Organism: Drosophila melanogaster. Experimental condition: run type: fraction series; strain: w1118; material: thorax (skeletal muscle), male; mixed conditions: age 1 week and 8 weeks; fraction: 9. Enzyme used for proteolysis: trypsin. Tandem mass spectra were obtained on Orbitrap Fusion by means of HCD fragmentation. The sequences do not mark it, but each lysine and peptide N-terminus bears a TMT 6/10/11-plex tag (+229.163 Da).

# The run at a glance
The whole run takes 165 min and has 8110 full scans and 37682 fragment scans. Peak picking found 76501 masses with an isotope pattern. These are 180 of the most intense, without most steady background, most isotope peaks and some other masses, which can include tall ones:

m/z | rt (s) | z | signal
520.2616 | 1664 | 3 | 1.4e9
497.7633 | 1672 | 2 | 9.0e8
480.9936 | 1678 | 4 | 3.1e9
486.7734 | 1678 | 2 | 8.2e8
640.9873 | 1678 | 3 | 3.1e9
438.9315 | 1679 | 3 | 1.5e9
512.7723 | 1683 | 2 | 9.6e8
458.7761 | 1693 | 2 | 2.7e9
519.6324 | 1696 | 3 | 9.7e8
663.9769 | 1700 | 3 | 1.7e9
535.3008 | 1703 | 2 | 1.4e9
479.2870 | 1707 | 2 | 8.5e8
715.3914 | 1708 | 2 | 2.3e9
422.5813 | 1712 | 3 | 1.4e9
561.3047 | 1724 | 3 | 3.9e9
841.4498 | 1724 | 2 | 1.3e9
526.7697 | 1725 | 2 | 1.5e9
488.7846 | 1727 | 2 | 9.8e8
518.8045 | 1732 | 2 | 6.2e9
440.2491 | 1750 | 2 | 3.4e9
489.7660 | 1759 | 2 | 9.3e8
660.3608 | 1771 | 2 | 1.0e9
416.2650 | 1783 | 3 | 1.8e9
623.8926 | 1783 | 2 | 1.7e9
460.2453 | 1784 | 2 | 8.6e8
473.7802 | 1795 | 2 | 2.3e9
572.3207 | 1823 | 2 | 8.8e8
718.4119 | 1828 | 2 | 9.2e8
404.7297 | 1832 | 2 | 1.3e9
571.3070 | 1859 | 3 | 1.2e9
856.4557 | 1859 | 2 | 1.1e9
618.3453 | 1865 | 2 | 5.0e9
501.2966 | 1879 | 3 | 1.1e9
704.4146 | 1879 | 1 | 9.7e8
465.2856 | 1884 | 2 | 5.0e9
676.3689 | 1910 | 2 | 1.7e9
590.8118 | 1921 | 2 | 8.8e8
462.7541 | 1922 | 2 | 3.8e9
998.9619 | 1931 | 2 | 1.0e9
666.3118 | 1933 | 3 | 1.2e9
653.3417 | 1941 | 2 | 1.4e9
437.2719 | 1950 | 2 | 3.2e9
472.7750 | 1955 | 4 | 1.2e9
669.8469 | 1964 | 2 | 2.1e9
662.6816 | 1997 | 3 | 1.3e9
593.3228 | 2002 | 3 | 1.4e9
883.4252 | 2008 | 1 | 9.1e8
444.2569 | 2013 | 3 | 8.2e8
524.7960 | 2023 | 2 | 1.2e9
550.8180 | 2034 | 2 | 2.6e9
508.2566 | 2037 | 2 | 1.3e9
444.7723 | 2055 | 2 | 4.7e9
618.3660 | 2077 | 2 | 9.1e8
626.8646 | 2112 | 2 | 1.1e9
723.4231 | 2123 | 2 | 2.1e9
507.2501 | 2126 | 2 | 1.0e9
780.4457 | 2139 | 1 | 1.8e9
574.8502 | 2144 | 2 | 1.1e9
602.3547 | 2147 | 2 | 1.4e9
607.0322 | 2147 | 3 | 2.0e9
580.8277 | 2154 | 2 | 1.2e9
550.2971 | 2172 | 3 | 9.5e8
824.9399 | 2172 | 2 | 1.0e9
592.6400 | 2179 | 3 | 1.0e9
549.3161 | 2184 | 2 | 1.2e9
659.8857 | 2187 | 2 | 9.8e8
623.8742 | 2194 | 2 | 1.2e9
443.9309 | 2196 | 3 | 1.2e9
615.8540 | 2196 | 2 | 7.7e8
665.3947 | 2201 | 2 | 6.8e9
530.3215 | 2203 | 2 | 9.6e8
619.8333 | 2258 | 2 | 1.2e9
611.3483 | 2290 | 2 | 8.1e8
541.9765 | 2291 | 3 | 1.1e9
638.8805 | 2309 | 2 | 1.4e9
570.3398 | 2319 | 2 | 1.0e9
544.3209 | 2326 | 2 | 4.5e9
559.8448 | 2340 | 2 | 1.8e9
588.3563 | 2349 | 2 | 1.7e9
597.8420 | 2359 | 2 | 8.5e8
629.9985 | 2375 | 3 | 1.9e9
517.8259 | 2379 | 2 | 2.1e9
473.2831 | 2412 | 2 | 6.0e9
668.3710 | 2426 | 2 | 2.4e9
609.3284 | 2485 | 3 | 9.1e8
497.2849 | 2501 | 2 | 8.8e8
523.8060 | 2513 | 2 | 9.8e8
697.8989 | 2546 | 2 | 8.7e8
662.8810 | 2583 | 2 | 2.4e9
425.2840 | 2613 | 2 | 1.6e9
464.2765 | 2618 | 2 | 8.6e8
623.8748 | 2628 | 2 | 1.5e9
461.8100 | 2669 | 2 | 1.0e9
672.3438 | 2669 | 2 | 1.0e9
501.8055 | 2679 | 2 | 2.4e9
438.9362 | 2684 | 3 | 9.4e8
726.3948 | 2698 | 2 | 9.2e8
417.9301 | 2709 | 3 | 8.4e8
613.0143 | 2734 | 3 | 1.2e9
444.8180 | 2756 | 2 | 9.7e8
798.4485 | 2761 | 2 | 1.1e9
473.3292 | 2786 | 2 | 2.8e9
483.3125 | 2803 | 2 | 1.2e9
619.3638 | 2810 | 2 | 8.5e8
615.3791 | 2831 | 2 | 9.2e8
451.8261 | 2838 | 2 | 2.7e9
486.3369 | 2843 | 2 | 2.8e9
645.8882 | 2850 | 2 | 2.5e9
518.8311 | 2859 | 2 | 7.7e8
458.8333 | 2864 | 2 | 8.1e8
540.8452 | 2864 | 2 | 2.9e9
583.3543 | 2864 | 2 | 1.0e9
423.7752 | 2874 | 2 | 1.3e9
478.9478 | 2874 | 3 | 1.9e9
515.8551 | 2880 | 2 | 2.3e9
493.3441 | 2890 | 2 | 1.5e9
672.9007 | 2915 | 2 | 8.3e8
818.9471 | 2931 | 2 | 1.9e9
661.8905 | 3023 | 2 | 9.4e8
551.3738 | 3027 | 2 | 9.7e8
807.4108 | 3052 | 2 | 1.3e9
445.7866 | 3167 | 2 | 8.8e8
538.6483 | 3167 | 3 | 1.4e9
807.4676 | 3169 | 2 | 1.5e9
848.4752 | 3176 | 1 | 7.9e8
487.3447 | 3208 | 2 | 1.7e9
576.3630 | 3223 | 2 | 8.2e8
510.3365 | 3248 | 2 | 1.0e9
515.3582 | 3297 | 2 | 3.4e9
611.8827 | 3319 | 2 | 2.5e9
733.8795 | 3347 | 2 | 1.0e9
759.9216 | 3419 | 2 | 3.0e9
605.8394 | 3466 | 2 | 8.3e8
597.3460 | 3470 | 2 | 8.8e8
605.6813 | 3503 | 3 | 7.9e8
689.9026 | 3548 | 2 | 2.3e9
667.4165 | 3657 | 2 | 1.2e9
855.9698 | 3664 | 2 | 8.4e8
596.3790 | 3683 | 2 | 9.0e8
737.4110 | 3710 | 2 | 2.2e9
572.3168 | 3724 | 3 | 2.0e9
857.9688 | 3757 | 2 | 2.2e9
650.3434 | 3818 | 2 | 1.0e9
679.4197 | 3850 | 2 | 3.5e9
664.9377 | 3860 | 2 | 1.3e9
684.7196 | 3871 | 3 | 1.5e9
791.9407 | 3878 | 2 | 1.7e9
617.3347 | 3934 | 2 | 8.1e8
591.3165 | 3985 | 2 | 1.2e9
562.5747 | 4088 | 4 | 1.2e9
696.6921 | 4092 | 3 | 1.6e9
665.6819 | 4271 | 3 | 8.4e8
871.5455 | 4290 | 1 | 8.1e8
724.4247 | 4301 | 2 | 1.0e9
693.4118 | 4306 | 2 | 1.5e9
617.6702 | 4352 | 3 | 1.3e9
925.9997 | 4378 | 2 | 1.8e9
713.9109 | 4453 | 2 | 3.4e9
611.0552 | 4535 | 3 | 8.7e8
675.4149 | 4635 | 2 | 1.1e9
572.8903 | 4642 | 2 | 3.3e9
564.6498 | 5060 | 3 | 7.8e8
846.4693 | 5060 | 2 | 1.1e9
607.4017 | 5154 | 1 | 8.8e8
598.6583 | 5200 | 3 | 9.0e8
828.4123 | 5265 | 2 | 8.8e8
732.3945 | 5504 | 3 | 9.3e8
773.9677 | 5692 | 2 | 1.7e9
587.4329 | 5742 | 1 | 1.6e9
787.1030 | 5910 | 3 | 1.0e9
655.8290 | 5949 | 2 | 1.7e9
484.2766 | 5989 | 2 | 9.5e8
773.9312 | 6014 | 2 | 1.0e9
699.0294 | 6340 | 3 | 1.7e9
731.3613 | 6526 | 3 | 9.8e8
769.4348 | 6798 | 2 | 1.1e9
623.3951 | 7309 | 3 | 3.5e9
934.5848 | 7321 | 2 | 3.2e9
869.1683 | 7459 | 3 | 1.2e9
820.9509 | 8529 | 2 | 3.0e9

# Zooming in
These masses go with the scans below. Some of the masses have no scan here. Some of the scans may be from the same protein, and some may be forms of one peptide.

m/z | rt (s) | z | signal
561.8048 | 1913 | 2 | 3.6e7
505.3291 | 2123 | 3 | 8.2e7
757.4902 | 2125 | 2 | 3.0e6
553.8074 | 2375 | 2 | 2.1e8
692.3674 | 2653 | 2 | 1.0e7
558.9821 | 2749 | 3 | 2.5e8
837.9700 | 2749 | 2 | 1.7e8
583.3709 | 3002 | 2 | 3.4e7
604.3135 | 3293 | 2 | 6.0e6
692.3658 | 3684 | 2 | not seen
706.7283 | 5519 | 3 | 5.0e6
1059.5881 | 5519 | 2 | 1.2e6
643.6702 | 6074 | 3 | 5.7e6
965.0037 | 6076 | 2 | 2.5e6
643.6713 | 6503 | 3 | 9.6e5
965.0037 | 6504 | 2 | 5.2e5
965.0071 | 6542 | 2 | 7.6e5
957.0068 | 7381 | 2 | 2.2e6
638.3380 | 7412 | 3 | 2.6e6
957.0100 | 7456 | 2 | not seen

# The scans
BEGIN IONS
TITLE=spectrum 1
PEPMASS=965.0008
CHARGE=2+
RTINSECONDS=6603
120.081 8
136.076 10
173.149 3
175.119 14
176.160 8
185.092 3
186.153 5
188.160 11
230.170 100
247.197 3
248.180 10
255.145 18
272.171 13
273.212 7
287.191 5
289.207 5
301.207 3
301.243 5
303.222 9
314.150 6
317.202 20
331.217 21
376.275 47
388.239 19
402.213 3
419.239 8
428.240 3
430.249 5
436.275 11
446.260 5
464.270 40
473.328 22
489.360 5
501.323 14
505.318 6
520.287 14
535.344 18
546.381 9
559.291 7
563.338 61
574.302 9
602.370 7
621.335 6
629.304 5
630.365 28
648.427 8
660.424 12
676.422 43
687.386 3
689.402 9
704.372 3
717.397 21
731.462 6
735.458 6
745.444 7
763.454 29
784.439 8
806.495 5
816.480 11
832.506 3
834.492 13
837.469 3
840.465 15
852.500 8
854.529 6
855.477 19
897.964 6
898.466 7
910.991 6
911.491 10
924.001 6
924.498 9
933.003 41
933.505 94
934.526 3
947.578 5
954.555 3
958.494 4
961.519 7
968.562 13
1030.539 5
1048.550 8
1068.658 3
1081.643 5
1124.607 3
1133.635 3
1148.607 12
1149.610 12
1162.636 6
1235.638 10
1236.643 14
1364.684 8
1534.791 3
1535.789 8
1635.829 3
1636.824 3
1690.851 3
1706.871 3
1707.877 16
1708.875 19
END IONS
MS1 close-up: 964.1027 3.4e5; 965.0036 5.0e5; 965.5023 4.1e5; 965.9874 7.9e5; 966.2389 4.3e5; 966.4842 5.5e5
Candidate peptides:
  TGIESPFSLM[Oxidation]TTFPR [firm]
Source protein: GM09977p (anon-WO0172774.138, Q9VSC5)
Annotation: 120.081 = imm. F; 175.119 = y1; 230.170 = cleaved tag; 255.145 = y2-NH3; 272.171 = y2; 303.222 = a1; 331.217 = b1; 388.239 = b2; 402.213 = y3-NH3; 419.239 = y3; 473.328 = a3; 501.323 = b3; 520.287 = y4; 602.370 = a4; 621.335 = y5; 630.365 = b4; 689.402 = a5; 704.372 = y6-CH4SO; 717.397 = b5; 933.003 = parent-CH4SO 2+; 961.519 = b7; 1030.539 = b8-H2O; 1048.550 = b8; 1148.607 = y10-CH4SO; 1149.610 = y10-CH4SO M+1; 1235.638 = y11-CH4SO; 1236.643 = y11-CH4SO M+1; 1364.684 = y12-CH4SO; 1534.791 = y14-CH4SO

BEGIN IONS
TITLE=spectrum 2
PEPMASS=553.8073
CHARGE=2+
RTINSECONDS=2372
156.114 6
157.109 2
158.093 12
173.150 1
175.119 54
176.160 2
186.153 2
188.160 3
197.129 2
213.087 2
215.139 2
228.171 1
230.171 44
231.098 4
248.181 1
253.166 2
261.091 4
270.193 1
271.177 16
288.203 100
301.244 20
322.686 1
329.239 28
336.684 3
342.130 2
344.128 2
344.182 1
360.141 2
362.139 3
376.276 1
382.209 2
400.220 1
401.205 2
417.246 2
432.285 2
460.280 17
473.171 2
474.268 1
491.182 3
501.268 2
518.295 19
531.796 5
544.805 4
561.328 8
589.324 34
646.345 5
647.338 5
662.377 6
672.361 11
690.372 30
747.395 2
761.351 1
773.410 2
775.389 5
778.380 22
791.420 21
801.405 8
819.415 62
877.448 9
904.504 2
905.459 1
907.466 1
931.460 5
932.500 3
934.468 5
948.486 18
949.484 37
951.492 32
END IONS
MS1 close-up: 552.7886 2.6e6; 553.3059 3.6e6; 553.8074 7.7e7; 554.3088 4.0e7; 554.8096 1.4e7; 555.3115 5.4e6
Candidate peptides:
  VMETEIR [firm]
Source protein: Probable elongation factor 1-delta (eEF1delta, Q9VL18)
Annotation: 157.109 = y1-H2O; 158.093 = y1-NH3; 175.119 = y1; 213.087 = internal ET-H2O; 230.171 = cleaved tag; 231.098 = internal ET; 261.091 = internal ME; 270.193 = y2-H2O; 271.177 = y2-NH3; 288.203 = y2; 301.244 = a1; 329.239 = b1; 342.130 = internal ETE-H2O; 344.128 = internal MET-H2O; 344.182 = internal TEI; 360.141 = internal ETE; 362.139 = internal MET; 400.220 = y3-NH3; 417.246 = y3; 432.285 = a2; 460.280 = b2; 491.182 = internal METE; 501.268 = y4-NH3; 518.295 = y4; 544.805 = parent-H2O 2+; 561.328 = a3; 589.324 = b3; 647.338 = y5; 662.377 = a4; 672.361 = b4-H2O; 690.372 = b4; 761.351 = y6-NH3; 778.380 = y6; 791.420 = a5; 801.405 = b5-H2O; 819.415 = b5; 904.504 = a6; 932.500 = b6

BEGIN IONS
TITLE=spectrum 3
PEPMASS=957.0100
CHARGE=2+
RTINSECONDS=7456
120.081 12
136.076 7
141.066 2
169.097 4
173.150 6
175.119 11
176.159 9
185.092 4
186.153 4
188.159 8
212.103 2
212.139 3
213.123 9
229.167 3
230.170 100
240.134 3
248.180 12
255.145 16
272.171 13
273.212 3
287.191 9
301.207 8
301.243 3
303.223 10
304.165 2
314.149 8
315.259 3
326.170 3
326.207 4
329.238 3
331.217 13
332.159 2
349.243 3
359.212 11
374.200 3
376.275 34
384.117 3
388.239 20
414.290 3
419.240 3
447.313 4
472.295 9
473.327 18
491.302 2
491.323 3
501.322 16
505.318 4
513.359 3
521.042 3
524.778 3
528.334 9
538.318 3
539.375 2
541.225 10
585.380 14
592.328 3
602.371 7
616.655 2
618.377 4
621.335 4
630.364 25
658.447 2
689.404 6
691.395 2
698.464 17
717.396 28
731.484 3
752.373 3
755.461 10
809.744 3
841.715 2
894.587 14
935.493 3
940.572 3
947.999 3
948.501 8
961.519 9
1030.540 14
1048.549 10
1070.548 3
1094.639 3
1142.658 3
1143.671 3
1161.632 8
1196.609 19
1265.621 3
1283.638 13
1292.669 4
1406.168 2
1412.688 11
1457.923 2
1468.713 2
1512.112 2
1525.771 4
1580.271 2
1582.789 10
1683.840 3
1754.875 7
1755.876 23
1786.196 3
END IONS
Compared with scan 1, the neutral mass is about 15.98 Da lighter. Shared peaks include scan 1's b4, b5, b7, b8, y1, y2, y3 and y5.
Candidate peptides:
  TGIESPFSLMTTFPR [firm]
Source protein: GM09977p (anon-WO0172774.138, Q9VSC5)
Annotation: 120.081 = imm. F; 175.119 = y1; 230.170 = cleaved tag; 255.145 = y2-NH3; 272.171 = y2; 303.223 = a1; 314.149 = internal SPF-H2O; 331.217 = b1; 332.159 = internal SPF; 388.239 = b2; 419.240 = y3; 473.327 = a3; 501.322 = b3; 602.371 = a4; 621.335 = y5; 630.364 = b4; 689.404 = a5; 717.396 = b5; 752.373 = y6; 947.999 = parent-H2O 2+; 961.519 = b7; 1030.540 = b8-H2O; 1048.549 = b8; 1161.632 = b9; 1196.609 = y10; 1265.621 = y11-H2O; 1283.638 = y11; 1292.669 = b10; 1412.688 = y12; 1525.771 = y13; 1582.789 = y14

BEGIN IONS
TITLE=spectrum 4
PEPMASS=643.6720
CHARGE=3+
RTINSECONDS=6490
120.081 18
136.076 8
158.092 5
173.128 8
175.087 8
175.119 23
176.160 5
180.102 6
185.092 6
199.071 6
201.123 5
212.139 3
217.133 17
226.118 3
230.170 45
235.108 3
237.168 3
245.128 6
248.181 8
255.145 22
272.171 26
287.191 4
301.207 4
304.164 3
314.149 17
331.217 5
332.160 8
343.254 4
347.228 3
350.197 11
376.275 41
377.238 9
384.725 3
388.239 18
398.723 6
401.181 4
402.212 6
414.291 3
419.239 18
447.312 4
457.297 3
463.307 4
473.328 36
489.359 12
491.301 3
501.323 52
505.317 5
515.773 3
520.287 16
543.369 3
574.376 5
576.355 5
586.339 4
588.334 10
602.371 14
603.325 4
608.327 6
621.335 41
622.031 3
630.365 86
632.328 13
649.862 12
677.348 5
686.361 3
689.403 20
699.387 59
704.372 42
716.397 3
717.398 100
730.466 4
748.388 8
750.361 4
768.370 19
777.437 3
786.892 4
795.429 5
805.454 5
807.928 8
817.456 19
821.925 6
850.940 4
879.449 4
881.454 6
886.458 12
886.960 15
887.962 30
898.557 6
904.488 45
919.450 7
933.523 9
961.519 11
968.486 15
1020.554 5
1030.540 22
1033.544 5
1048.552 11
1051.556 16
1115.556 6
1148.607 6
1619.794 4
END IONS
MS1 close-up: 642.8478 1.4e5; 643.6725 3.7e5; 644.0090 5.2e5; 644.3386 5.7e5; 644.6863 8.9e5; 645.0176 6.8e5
Same neutral mass as scan 1, in a different charge state, but 2 min earlier. Shared peaks include scan 1's b5, b7, b8, y1, y2, y3, y4 and y5.
Candidate peptides:
  TGIESPFSLM[Oxidation]TTFPR [firm]
Source protein: GM09977p (anon-WO0172774.138, Q9VSC5)
Annotation: 120.081 = imm. F; 158.092 = y1-NH3; 173.128 = internal SL-CO; 175.119 = y1; 185.092 = internal SP; 201.123 = internal SL; 217.133 = internal PF-CO; 230.170 = cleaved tag; 235.108 = internal FS; 245.128 = internal PF; 255.145 = y2-NH3; 272.171 = y2; 314.149 = internal SPF-H2O; 331.217 = b1; 332.160 = internal SPF; 388.239 = b2; 402.212 = y3-NH3; 419.239 = y3; 473.328 = a3; 501.323 = b3; 520.287 = y4; 602.371 = a4; 603.325 = y5-H2O; 621.335 = y5; 630.365 = b4; 689.403 = a5; 699.387 = b5-H2O; 704.372 = y6-CH4SO; 717.398 = b5; 750.361 = y6-H2O; 768.370 = y6; 817.456 = y7-CH4SO; 881.454 = y7; 904.488 = y8-CH4SO; 933.523 = a7; 961.519 = b7; 968.486 = y8; 1020.554 = a8; 1030.540 = b8-H2O; 1048.552 = b8; 1051.556 = y9-CH4SO; 1115.556 = y9; 1148.607 = y10-CH4SO

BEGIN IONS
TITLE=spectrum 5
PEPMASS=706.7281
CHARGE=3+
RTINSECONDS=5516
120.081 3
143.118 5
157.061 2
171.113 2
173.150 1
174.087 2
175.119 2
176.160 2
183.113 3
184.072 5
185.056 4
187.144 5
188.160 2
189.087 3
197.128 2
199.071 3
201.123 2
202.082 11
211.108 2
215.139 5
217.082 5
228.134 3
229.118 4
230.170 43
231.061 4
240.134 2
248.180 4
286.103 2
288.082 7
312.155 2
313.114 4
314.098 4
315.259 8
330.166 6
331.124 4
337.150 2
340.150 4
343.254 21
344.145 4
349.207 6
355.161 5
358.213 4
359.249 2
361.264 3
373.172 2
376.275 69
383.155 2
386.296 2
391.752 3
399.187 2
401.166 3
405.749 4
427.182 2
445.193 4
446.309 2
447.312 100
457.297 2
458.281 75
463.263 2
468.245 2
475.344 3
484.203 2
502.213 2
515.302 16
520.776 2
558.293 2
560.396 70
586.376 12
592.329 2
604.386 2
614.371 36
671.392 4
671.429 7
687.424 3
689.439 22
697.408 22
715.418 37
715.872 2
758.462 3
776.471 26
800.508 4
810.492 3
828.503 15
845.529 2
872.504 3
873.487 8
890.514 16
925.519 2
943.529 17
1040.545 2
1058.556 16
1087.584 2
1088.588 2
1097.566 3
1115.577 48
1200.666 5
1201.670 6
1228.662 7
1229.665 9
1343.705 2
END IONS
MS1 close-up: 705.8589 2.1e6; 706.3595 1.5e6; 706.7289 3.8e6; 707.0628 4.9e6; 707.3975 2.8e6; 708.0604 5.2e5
Candidate peptides:
  IDGVTLDDGLNSELAK [firm]
Source protein: Probable elongation factor 1-delta (eEF1delta, Q9VL18)
Annotation: 143.118 = internal GL-CO; 171.113 = internal GL; 174.087 = internal NS-CO; 183.113 = internal VT-H2O; 184.072 = internal NS-H2O; 187.144 = internal TL-CO; 189.087 = internal SE-CO; 197.128 = internal TL-H2O; 199.071 = internal SE-H2O; 201.123 = internal VT; 202.082 = internal NS; 215.139 = internal TL; 217.082 = internal SE; 228.134 = internal LN; 229.118 = internal LD; 230.170 = cleaved tag; 231.061 = internal DD; 288.082 = internal DDG; 312.155 = internal TLD-H2O; 313.114 = internal NSE-H2O; 315.259 = a1; 330.166 = internal TLD; 331.124 = internal NSE; 343.254 = b1; 344.145 = internal LDD; 359.249 = y1-NH3; 373.172 = internal DGVT; 376.275 = y1; 401.166 = internal LDDG; 445.193 = internal TLDD; 447.312 = y2; 458.281 = b2; 515.302 = b3; 560.396 = y3; 586.376 = a4; 614.371 = b4; 671.429 = y4-H2O; 687.424 = a5; 689.439 = y4; 697.408 = b5-H2O; 715.418 = b5; 758.462 = y5-H2O; 776.471 = y5; 800.508 = a6; 810.492 = b6-H2O; 828.503 = b6; 872.504 = y6-H2O; 873.487 = y6-NH3; 890.514 = y6; 925.519 = b7-H2O; 943.529 = b7; 1040.545 = b8-H2O; 1058.556 = b8; 1087.584 = a9; 1088.588 = a9 M+1; 1097.566 = b9-H2O; 1115.577 = b9; 1200.666 = a10; 1201.670 = a10 M+1; 1228.662 = b10; 1229.665 = b10 M+1

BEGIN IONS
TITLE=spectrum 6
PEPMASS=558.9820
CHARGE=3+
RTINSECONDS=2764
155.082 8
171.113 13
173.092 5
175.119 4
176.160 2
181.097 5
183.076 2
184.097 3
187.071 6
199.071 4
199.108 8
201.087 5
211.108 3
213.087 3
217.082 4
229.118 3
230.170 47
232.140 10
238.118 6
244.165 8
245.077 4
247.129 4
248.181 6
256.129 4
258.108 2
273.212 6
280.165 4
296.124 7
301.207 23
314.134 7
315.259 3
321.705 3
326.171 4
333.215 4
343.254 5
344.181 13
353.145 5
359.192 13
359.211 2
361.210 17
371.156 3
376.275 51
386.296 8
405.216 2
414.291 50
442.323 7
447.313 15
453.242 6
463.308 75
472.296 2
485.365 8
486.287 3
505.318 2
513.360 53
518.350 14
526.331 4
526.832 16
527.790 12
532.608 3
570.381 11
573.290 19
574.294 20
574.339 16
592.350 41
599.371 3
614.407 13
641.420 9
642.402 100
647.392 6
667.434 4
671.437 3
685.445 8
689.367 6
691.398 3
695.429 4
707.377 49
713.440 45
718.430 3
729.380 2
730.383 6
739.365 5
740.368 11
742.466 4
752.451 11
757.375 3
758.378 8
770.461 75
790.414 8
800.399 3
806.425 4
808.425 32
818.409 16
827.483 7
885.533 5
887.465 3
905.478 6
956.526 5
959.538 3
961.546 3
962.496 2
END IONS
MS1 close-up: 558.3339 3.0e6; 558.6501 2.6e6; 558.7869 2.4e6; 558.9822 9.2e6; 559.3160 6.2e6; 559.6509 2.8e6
Candidate peptides:
  ALVEAGPTDESK [firm]
Source protein: 3-hydroxyisobutyryl-CoA hydrolase, mitochondrial (Hibch, Q86BP1)
Annotation: 155.082 = internal GP; 171.113 = internal PT-CO; 173.092 = internal EA-CO; 181.097 = internal PT-H2O; 183.076 = internal EA-H2O; 199.071 = internal TD-H2O; 199.108 = internal PT; 201.087 = internal EA; 211.108 = internal VE-H2O; 217.082 = internal TD; 229.118 = internal VE; 230.170 = cleaved tag; 238.118 = internal GPT-H2O; 245.077 = internal DE; 256.129 = internal GPT; 258.108 = internal EAG; 273.212 = a1; 296.124 = internal PTD-H2O; 301.207 = b1; 314.134 = internal PTD; 371.156 = internal GPTD; 376.275 = y1; 386.296 = a2; 414.291 = b2; 453.242 = y6 2+; 463.308 = y2; 485.365 = a3; 513.360 = b3; 574.339 = y3-H2O; 592.350 = y3; 614.407 = a4; 642.402 = b4; 685.445 = a5; 689.367 = y4-H2O; 695.429 = b5-H2O; 707.377 = y4; 713.440 = b5; 742.466 = a6; 752.451 = b6-H2O; 770.461 = b6; 790.414 = y5-H2O; 808.425 = y5; 887.465 = y6-H2O; 905.478 = y6; 962.496 = y7
Probable second peptide in the scan: IVQAEGEAEAAK (3+), giving 442.323 = b2; 447.313 = y2; 518.350 = y3; 570.381 = b3; 641.420 = b4; 647.392 = y4; 718.430 = y5; 827.483 = b6; 956.526 = b7

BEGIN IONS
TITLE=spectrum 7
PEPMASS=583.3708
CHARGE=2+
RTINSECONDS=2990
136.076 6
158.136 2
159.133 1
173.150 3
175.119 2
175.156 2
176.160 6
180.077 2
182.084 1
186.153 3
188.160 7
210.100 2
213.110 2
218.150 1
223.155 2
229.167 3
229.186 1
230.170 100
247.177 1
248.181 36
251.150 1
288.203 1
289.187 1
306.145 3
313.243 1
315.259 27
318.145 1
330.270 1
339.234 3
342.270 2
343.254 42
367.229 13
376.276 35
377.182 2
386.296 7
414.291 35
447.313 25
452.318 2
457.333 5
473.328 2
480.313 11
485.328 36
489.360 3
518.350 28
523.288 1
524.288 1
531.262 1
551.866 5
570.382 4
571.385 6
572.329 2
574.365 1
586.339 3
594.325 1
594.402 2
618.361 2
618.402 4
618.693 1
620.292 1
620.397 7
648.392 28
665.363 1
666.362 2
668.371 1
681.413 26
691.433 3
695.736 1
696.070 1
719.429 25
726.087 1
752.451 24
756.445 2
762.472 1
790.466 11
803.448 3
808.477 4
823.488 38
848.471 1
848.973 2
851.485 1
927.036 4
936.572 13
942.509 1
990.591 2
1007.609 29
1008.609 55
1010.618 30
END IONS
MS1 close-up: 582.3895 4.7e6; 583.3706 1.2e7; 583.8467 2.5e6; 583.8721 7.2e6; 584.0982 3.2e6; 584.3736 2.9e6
Candidate peptides:
  LAAYAAK [firm]
Source protein: Probable elongation factor 1-delta (eEF1delta, Q9VL18)
Annotation: 136.076 = imm. Y; 230.170 = cleaved tag; 306.145 = internal AAY; 315.259 = a1; 343.254 = b1; 376.276 = y1; 377.182 = internal AAYA; 386.296 = a2; 414.291 = b2; 447.313 = y2; 457.333 = a3; 485.328 = b3; 518.350 = y3; 574.365 = parent-H2O 2+; 620.397 = a4; 648.392 = b4; 681.413 = y4; 691.433 = a5; 719.429 = b5; 752.451 = y5; 762.472 = a6; 790.466 = b6; 823.488 = y6

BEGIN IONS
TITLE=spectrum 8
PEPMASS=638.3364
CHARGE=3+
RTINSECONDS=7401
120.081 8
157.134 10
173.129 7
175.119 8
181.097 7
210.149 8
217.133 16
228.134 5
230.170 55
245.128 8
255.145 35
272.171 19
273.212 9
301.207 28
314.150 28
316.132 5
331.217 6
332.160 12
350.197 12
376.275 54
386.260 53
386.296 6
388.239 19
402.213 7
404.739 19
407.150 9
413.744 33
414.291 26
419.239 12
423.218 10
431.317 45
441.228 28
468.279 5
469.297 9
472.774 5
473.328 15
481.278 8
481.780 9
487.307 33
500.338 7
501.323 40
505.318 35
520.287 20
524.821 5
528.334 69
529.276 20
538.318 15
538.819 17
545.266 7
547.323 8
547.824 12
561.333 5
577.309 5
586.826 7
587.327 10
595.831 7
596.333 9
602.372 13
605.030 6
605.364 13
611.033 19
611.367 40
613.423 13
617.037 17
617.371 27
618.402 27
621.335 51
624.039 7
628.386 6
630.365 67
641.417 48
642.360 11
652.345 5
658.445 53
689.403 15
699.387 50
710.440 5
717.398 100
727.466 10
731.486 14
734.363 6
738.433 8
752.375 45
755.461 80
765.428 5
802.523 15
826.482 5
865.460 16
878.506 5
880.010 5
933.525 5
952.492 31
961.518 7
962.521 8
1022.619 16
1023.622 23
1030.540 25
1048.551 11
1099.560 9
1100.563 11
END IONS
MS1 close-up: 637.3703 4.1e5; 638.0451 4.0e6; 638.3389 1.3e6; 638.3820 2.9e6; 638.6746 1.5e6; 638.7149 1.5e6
The same neutral mass as scan 3, at another charge. Shared peaks include that scan's b5, b7, b8, y1, y2, y3, y5 and y6.
Candidate peptides:
  TGIESPFSLMTTFPR [good]
Source protein: GM09977p (anon-WO0172774.138, Q9VSC5)
Annotation: 120.081 = imm. F; 175.119 = y1; 230.170 = cleaved tag; 255.145 = y2-NH3; 272.171 = y2; 314.150 = internal SPF-H2O; 331.217 = b1; 332.160 = internal SPF; 388.239 = b2; 402.213 = y3-NH3; 419.239 = y3; 473.328 = a3; 501.323 = b3; 520.287 = y4; 602.372 = a4; 621.335 = y5; 630.365 = b4; 689.403 = a5; 699.387 = b5-H2O; 717.398 = b5; 734.363 = y6-H2O; 752.375 = y6; 865.460 = y7; 933.525 = a7; 952.492 = y8; 961.518 = b7; 962.521 = b7 M+1; 1030.540 = b8-H2O; 1048.551 = b8; 1099.560 = y9; 1100.563 = y9 M+1

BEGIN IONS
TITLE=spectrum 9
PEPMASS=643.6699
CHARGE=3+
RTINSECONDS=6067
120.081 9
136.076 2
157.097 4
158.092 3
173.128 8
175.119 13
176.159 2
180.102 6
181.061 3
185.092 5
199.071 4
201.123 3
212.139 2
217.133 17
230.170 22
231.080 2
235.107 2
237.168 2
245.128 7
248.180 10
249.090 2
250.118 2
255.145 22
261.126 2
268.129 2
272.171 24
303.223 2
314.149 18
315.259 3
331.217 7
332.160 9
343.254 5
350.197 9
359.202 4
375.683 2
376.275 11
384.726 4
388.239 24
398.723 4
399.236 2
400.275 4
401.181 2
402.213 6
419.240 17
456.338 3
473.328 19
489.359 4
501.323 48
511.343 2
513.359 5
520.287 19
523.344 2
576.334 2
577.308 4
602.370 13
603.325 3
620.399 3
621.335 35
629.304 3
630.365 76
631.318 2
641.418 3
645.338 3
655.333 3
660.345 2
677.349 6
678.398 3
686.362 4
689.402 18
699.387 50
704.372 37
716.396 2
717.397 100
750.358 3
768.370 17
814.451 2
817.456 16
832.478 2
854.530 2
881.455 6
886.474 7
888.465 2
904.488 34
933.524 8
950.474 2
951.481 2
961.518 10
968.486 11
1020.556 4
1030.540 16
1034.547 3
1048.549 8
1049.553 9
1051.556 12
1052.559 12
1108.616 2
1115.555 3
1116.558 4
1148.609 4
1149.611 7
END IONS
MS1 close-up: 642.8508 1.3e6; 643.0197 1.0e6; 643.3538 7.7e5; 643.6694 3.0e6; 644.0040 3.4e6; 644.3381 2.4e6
Same neutral mass as scan 1, in a different charge state, but 9 min earlier. The peaks in common include scan 1's b5, b7, b8, y1, y2, y3, y4 and y5.
Candidate peptides:
  TGIESPFSLM[Oxidation]TTFPR [firm]
Source protein: GM09977p (anon-WO0172774.138, Q9VSC5)
Annotation: 120.081 = imm. F; 157.097 = internal SP-CO; 158.092 = y1-NH3; 173.128 = internal SL-CO; 175.119 = y1; 185.092 = internal SP; 201.123 = internal SL; 217.133 = internal PF-CO; 230.170 = cleaved tag; 231.080 = internal M[Oxidation]T-H2O; 235.107 = internal FS; 245.128 = internal PF; 249.090 = internal M[Oxidation]T; 255.145 = y2-NH3; 261.126 = internal LM[Oxidation]; 272.171 = y2; 303.223 = a1; 314.149 = internal SPF-H2O; 331.217 = b1; 332.160 = internal SPF; 375.683 = y6-H2O 2+; 388.239 = b2; 402.213 = y3-NH3; 419.240 = y3; 473.328 = a3; 501.323 = b3; 520.287 = y4; 602.370 = a4; 603.325 = y5-H2O; 621.335 = y5; 630.365 = b4; 689.402 = a5; 699.387 = b5-H2O; 704.372 = y6-CH4SO; 717.397 = b5; 750.358 = y6-H2O; 768.370 = y6; 814.451 = b6; 817.456 = y7-CH4SO; 881.455 = y7; 904.488 = y8-CH4SO; 933.524 = a7; 950.474 = y8-H2O; 951.481 = y8-H2O M+1; 961.518 = b7; 968.486 = y8; 1020.556 = a8; 1030.540 = b8-H2O; 1048.549 = b8; 1049.553 = b8 M+1; 1051.556 = y9-CH4SO; 1052.559 = y9-CH4SO M+1; 1115.555 = y9; 1148.609 = y10-CH4SO

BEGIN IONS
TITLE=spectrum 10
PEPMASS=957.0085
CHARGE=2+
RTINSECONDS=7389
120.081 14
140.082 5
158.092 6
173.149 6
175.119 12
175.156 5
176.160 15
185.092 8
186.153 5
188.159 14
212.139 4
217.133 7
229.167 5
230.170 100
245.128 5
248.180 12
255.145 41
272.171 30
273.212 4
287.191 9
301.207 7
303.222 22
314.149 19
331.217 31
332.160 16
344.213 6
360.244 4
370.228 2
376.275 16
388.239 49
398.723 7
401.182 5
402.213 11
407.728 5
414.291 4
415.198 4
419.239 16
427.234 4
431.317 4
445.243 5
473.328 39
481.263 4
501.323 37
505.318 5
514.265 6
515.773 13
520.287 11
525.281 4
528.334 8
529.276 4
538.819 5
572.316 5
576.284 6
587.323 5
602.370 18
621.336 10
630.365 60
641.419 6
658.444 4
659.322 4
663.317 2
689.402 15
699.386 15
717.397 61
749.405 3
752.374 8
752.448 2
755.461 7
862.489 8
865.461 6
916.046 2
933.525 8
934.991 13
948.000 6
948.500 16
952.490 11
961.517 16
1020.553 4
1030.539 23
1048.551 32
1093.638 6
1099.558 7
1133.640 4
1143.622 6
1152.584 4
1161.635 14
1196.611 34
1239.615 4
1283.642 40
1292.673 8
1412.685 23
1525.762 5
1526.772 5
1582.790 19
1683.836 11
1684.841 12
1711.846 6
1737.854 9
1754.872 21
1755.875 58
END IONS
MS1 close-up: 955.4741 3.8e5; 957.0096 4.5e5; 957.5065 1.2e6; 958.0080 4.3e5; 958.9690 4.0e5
Same precursor as scan 3. The peaks in common include that scan's y3, y5, y6, y10, y11, y12, y13 and y14.
Candidate peptides:
  TGIESPFSLMTTFPR [firm]
Source protein: GM09977p (anon-WO0172774.138, Q9VSC5)
Annotation: 120.081 = imm. F; 158.092 = y1-NH3; 175.119 = y1; 185.092 = internal SP; 217.133 = internal PF-CO; 230.170 = cleaved tag; 245.128 = internal PF; 255.145 = y2-NH3; 272.171 = y2; 303.222 = a1; 314.149 = internal SPF-H2O; 331.217 = b1; 332.160 = internal SPF; 360.244 = a2; 370.228 = b2-H2O; 388.239 = b2; 402.213 = y3-NH3; 419.239 = y3; 445.243 = internal PFSL; 473.328 = a3; 501.323 = b3; 520.287 = y4; 576.284 = internal PFSLM; 602.370 = a4; 621.336 = y5; 630.365 = b4; 689.402 = a5; 699.386 = b5-H2O; 717.397 = b5; 752.374 = y6; 865.461 = y7; 933.525 = a7; 948.000 = parent-H2O 2+; 952.490 = y8; 961.517 = b7; 1020.553 = a8; 1030.539 = b8-H2O; 1048.551 = b8; 1099.558 = y9; 1133.640 = a9; 1143.622 = b9-H2O; 1161.635 = b9; 1196.611 = y10; 1283.642 = y11; 1292.673 = b10; 1412.685 = y12; 1525.762 = y13; 1526.772 = y13 M+1; 1582.790 = y14

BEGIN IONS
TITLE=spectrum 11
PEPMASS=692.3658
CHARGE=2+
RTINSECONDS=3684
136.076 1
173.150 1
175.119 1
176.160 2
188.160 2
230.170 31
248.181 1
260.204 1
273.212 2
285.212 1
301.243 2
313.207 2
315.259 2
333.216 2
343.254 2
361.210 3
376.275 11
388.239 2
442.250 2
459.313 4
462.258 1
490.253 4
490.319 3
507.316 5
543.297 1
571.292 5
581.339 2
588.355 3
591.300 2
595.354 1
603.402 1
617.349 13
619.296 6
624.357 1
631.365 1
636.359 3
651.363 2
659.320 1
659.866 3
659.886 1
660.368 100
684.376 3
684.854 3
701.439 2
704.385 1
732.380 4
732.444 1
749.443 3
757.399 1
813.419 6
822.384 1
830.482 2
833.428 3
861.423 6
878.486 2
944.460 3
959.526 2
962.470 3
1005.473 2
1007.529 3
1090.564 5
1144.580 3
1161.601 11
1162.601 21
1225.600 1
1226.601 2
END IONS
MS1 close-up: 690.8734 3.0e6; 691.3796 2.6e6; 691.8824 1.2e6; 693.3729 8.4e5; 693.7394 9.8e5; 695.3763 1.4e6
Candidate peptides:
  MEELEM[Oxidation]K [tentative]
  M[Oxidation]EELEMK [speculative]
Source protein: GM09977p (anon-WO0172774.138, Q9VSC5)
Annotation under the best match: 230.170 = cleaved tag; 333.216 = a1; 361.210 = b1; 376.275 = y1; 459.313 = y2-CH4SO; 462.258 = a2; 490.253 = b2; 588.355 = y3-CH4SO; 591.300 = a3; 619.296 = b3; 660.368 = parent-CH4SO 2+; 701.439 = y4-CH4SO; 704.385 = a4; 732.380 = b4; 830.482 = y5-CH4SO; 833.428 = a5; 861.423 = b5; 944.460 = b6-CH4SO; 959.526 = y6-CH4SO

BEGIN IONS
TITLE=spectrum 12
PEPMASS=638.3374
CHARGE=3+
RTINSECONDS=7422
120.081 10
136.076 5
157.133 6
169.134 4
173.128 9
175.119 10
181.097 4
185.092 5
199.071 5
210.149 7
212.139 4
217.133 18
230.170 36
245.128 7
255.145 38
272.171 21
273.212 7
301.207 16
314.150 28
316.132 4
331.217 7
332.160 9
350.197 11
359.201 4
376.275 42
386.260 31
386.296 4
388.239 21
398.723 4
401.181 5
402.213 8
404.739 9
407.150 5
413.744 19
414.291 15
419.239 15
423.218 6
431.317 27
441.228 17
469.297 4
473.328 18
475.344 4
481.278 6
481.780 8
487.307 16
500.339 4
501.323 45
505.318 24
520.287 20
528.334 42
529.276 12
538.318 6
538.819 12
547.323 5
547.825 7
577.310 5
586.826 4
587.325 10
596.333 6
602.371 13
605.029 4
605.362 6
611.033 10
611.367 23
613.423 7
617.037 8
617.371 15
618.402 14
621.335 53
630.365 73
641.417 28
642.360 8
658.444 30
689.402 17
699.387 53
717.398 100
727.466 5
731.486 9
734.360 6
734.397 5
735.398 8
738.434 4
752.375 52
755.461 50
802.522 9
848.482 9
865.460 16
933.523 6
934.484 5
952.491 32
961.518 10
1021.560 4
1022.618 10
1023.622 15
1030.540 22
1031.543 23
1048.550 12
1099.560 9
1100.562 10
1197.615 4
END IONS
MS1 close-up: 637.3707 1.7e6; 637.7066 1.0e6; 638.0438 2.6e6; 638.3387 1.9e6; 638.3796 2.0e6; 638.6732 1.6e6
The same precursor as scan 8 and at about the same time. The peaks in common include that scan's y2, y3, y4, y5, y6, y7, y8 and y9.
Candidate peptides:
  TGIESPFSLMTTFPR [firm]
Source protein: GM09977p (anon-WO0172774.138, Q9VSC5)
Annotation: 120.081 = imm. F; 175.119 = y1; 185.092 = internal SP; 217.133 = internal PF-CO; 230.170 = cleaved tag; 245.128 = internal PF; 255.145 = y2-NH3; 272.171 = y2; 314.150 = internal SPF-H2O; 331.217 = b1; 332.160 = internal SPF; 388.239 = b2; 402.213 = y3-NH3; 419.239 = y3; 473.328 = a3; 501.323 = b3; 520.287 = y4; 602.371 = a4; 621.335 = y5; 630.365 = b4; 689.402 = a5; 699.387 = b5-H2O; 717.398 = b5; 734.360 = y6-H2O; 752.375 = y6; 865.460 = y7; 933.523 = a7; 934.484 = y8-H2O; 952.491 = y8; 961.518 = b7; 1030.540 = b8-H2O; 1031.543 = b8-H2O M+1; 1048.550 = b8; 1099.560 = y9; 1100.562 = y9 M+1

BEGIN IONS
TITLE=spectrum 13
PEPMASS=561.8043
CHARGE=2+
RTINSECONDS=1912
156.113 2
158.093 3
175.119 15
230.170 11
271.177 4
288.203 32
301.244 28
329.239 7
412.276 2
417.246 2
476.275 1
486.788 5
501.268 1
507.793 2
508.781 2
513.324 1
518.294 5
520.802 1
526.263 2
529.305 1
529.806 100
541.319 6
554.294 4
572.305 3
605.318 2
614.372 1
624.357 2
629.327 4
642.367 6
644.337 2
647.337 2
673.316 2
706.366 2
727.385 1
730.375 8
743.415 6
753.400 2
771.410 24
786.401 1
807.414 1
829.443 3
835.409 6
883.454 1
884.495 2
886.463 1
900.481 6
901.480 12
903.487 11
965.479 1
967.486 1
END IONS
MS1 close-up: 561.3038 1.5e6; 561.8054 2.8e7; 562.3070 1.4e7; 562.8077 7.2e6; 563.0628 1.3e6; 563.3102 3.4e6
Relative to scan 2, the neutral mass is about 15.99 Da heavier. The peaks in common include that scan's b1, y1, y2, y3, y4 and y5. Shifted by that mass: that scan's b2 to 476.275, b3 to 605.318, b4 to 706.366, b5 to 835.409.
Candidate peptides:
  VM[Oxidation]ETEIR [firm]
Source protein: Probable elongation factor 1-delta (eEF1delta, Q9VL18)
Annotation: 158.093 = y1-NH3; 175.119 = y1; 230.170 = cleaved tag; 271.177 = y2-NH3; 288.203 = y2; 301.244 = a1; 329.239 = b1; 412.276 = b2-CH4SO; 417.246 = y3; 476.275 = b2; 501.268 = y4-NH3; 518.294 = y4; 529.806 = parent-CH4SO 2+; 541.319 = b3-CH4SO; 605.318 = b3; 629.327 = y5-H2O; 642.367 = b4-CH4SO; 647.337 = y5; 706.366 = b4; 730.375 = y6-CH4SO; 771.410 = b5-CH4SO; 807.414 = a5; 835.409 = b5; 884.495 = b6-CH4SO

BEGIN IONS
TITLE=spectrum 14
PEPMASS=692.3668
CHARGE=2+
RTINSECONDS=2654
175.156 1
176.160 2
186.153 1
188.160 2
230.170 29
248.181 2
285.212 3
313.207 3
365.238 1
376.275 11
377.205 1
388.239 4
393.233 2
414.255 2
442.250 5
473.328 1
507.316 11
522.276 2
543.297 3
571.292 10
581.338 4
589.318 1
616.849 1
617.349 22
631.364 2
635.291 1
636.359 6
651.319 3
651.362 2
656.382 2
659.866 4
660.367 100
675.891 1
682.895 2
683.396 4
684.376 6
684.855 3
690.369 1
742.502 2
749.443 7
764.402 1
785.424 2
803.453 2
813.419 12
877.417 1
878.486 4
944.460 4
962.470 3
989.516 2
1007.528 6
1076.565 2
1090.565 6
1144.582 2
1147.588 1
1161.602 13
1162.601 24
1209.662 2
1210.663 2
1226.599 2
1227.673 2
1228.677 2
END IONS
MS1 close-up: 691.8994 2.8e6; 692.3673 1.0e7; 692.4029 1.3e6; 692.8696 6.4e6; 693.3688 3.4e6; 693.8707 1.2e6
Candidate peptides:
  M[Oxidation]EELEMK [good]
Source protein: GM09977p (anon-WO0172774.138, Q9VSC5)
Annotation: 230.170 = cleaved tag; 376.275 = y1; 377.205 = b1; 442.250 = b2-CH4SO; 507.316 = y2; 571.292 = b3-CH4SO; 635.291 = b3; 636.359 = y3; 660.367 = parent-CH4SO 2+; 684.376 = b4-CH4SO; 749.443 = y4; 813.419 = b5-CH4SO; 877.417 = b5; 878.486 = y5; 944.460 = b6-CH4SO; 989.516 = y6-H2O; 1007.528 = y6

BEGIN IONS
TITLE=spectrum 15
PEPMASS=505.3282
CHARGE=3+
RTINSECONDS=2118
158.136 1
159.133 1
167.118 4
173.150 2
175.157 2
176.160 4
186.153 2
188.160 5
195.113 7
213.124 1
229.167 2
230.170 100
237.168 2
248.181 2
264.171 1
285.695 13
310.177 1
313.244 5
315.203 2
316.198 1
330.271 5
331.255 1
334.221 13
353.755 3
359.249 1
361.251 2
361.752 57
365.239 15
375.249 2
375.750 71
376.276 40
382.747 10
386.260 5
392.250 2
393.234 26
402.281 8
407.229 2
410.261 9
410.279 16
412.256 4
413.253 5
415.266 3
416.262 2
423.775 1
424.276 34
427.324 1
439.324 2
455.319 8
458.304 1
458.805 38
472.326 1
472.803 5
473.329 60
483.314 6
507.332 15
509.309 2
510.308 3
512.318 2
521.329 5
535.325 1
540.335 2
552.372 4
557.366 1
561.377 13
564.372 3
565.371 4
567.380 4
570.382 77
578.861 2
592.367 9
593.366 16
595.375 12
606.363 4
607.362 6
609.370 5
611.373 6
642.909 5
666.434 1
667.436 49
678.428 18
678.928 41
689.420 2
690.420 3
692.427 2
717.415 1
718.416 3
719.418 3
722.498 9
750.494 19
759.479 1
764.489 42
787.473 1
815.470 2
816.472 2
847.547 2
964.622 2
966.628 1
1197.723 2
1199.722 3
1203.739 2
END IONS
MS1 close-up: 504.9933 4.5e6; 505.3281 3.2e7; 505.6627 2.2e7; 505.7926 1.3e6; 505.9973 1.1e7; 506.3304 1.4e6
Candidate peptides:
  YKPPPPK [firm]
Source protein: Protein ROP (Rop, Q07327)
Annotation: 167.118 = internal PP-CO; 195.113 = internal PP; 230.170 = cleaved tag; 237.168 = y2 2+; 285.695 = y3 2+; 334.221 = y4 2+; 359.249 = y1-NH3; 365.239 = a1; 375.750 = b2 2+; 376.276 = y1; 382.747 = y5 2+; 393.234 = b1; 424.276 = b3 2+; 455.319 = y2-H2O; 472.803 = b4 2+; 473.329 = y2; 521.329 = b5 2+; 552.372 = y3-H2O; 561.377 = y6 2+; 570.382 = y3; 667.436 = y4; 722.498 = a2; 750.494 = b2; 764.489 = y5; 847.547 = b3

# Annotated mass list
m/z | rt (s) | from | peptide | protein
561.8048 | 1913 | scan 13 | VM[Oxidation]ETEIR | eEF1delta
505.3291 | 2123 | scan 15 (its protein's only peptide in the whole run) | YKPPPPK | Rop (rests on one peptide)
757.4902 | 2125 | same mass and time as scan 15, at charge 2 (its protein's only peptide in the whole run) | YKPPPPK | Rop (rests on one peptide)
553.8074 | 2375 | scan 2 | VMETEIR | eEF1delta
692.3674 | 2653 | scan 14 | M[Oxidation]EELEMK | GM09977p (Q9VSC5)
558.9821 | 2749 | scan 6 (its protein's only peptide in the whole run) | ALVEAGPTDESK | Hibch (rests on one peptide)
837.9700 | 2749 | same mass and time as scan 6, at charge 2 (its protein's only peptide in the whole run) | ALVEAGPTDESK | Hibch (rests on one peptide)
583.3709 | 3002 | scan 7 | LAAYAAK | eEF1delta
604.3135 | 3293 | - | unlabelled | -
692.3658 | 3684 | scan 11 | MEELEM[Oxidation]K (site uncertain) | GM09977p (Q9VSC5)
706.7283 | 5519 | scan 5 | IDGVTLDDGLNSELAK | eEF1delta
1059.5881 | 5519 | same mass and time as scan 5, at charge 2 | IDGVTLDDGLNSELAK | eEF1delta
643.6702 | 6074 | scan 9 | TGIESPFSLM[Oxidation]TTFPR | GM09977p (Q9VSC5)
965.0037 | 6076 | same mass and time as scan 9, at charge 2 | TGIESPFSLM[Oxidation]TTFPR | GM09977p (Q9VSC5)
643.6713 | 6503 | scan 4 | TGIESPFSLM[Oxidation]TTFPR | GM09977p (Q9VSC5)
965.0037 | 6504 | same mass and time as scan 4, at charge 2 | TGIESPFSLM[Oxidation]TTFPR | GM09977p (Q9VSC5)
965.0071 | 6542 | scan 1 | TGIESPFSLM[Oxidation]TTFPR | GM09977p (Q9VSC5)
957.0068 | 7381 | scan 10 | TGIESPFSLMTTFPR | GM09977p (Q9VSC5)
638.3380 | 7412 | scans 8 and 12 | TGIESPFSLMTTFPR | GM09977p (Q9VSC5)
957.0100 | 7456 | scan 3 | TGIESPFSLMTTFPR | GM09977p (Q9VSC5)

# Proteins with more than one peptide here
- Scans 1, 3, 4, 8, 9, 10, 11, 12 and 14: 2 peptides of GM09977p (anon-WO0172774.138, Q9VSC5). These scans cover residues 178-184 and 287-301 of its 331 residues.
- Scans 2, 5, 7 and 13: 3 peptides of Probable elongation factor 1-delta (eEF1delta, Q9VL18). These scans cover residues 57-72, 154-160 and 188-194 of its 256 residues.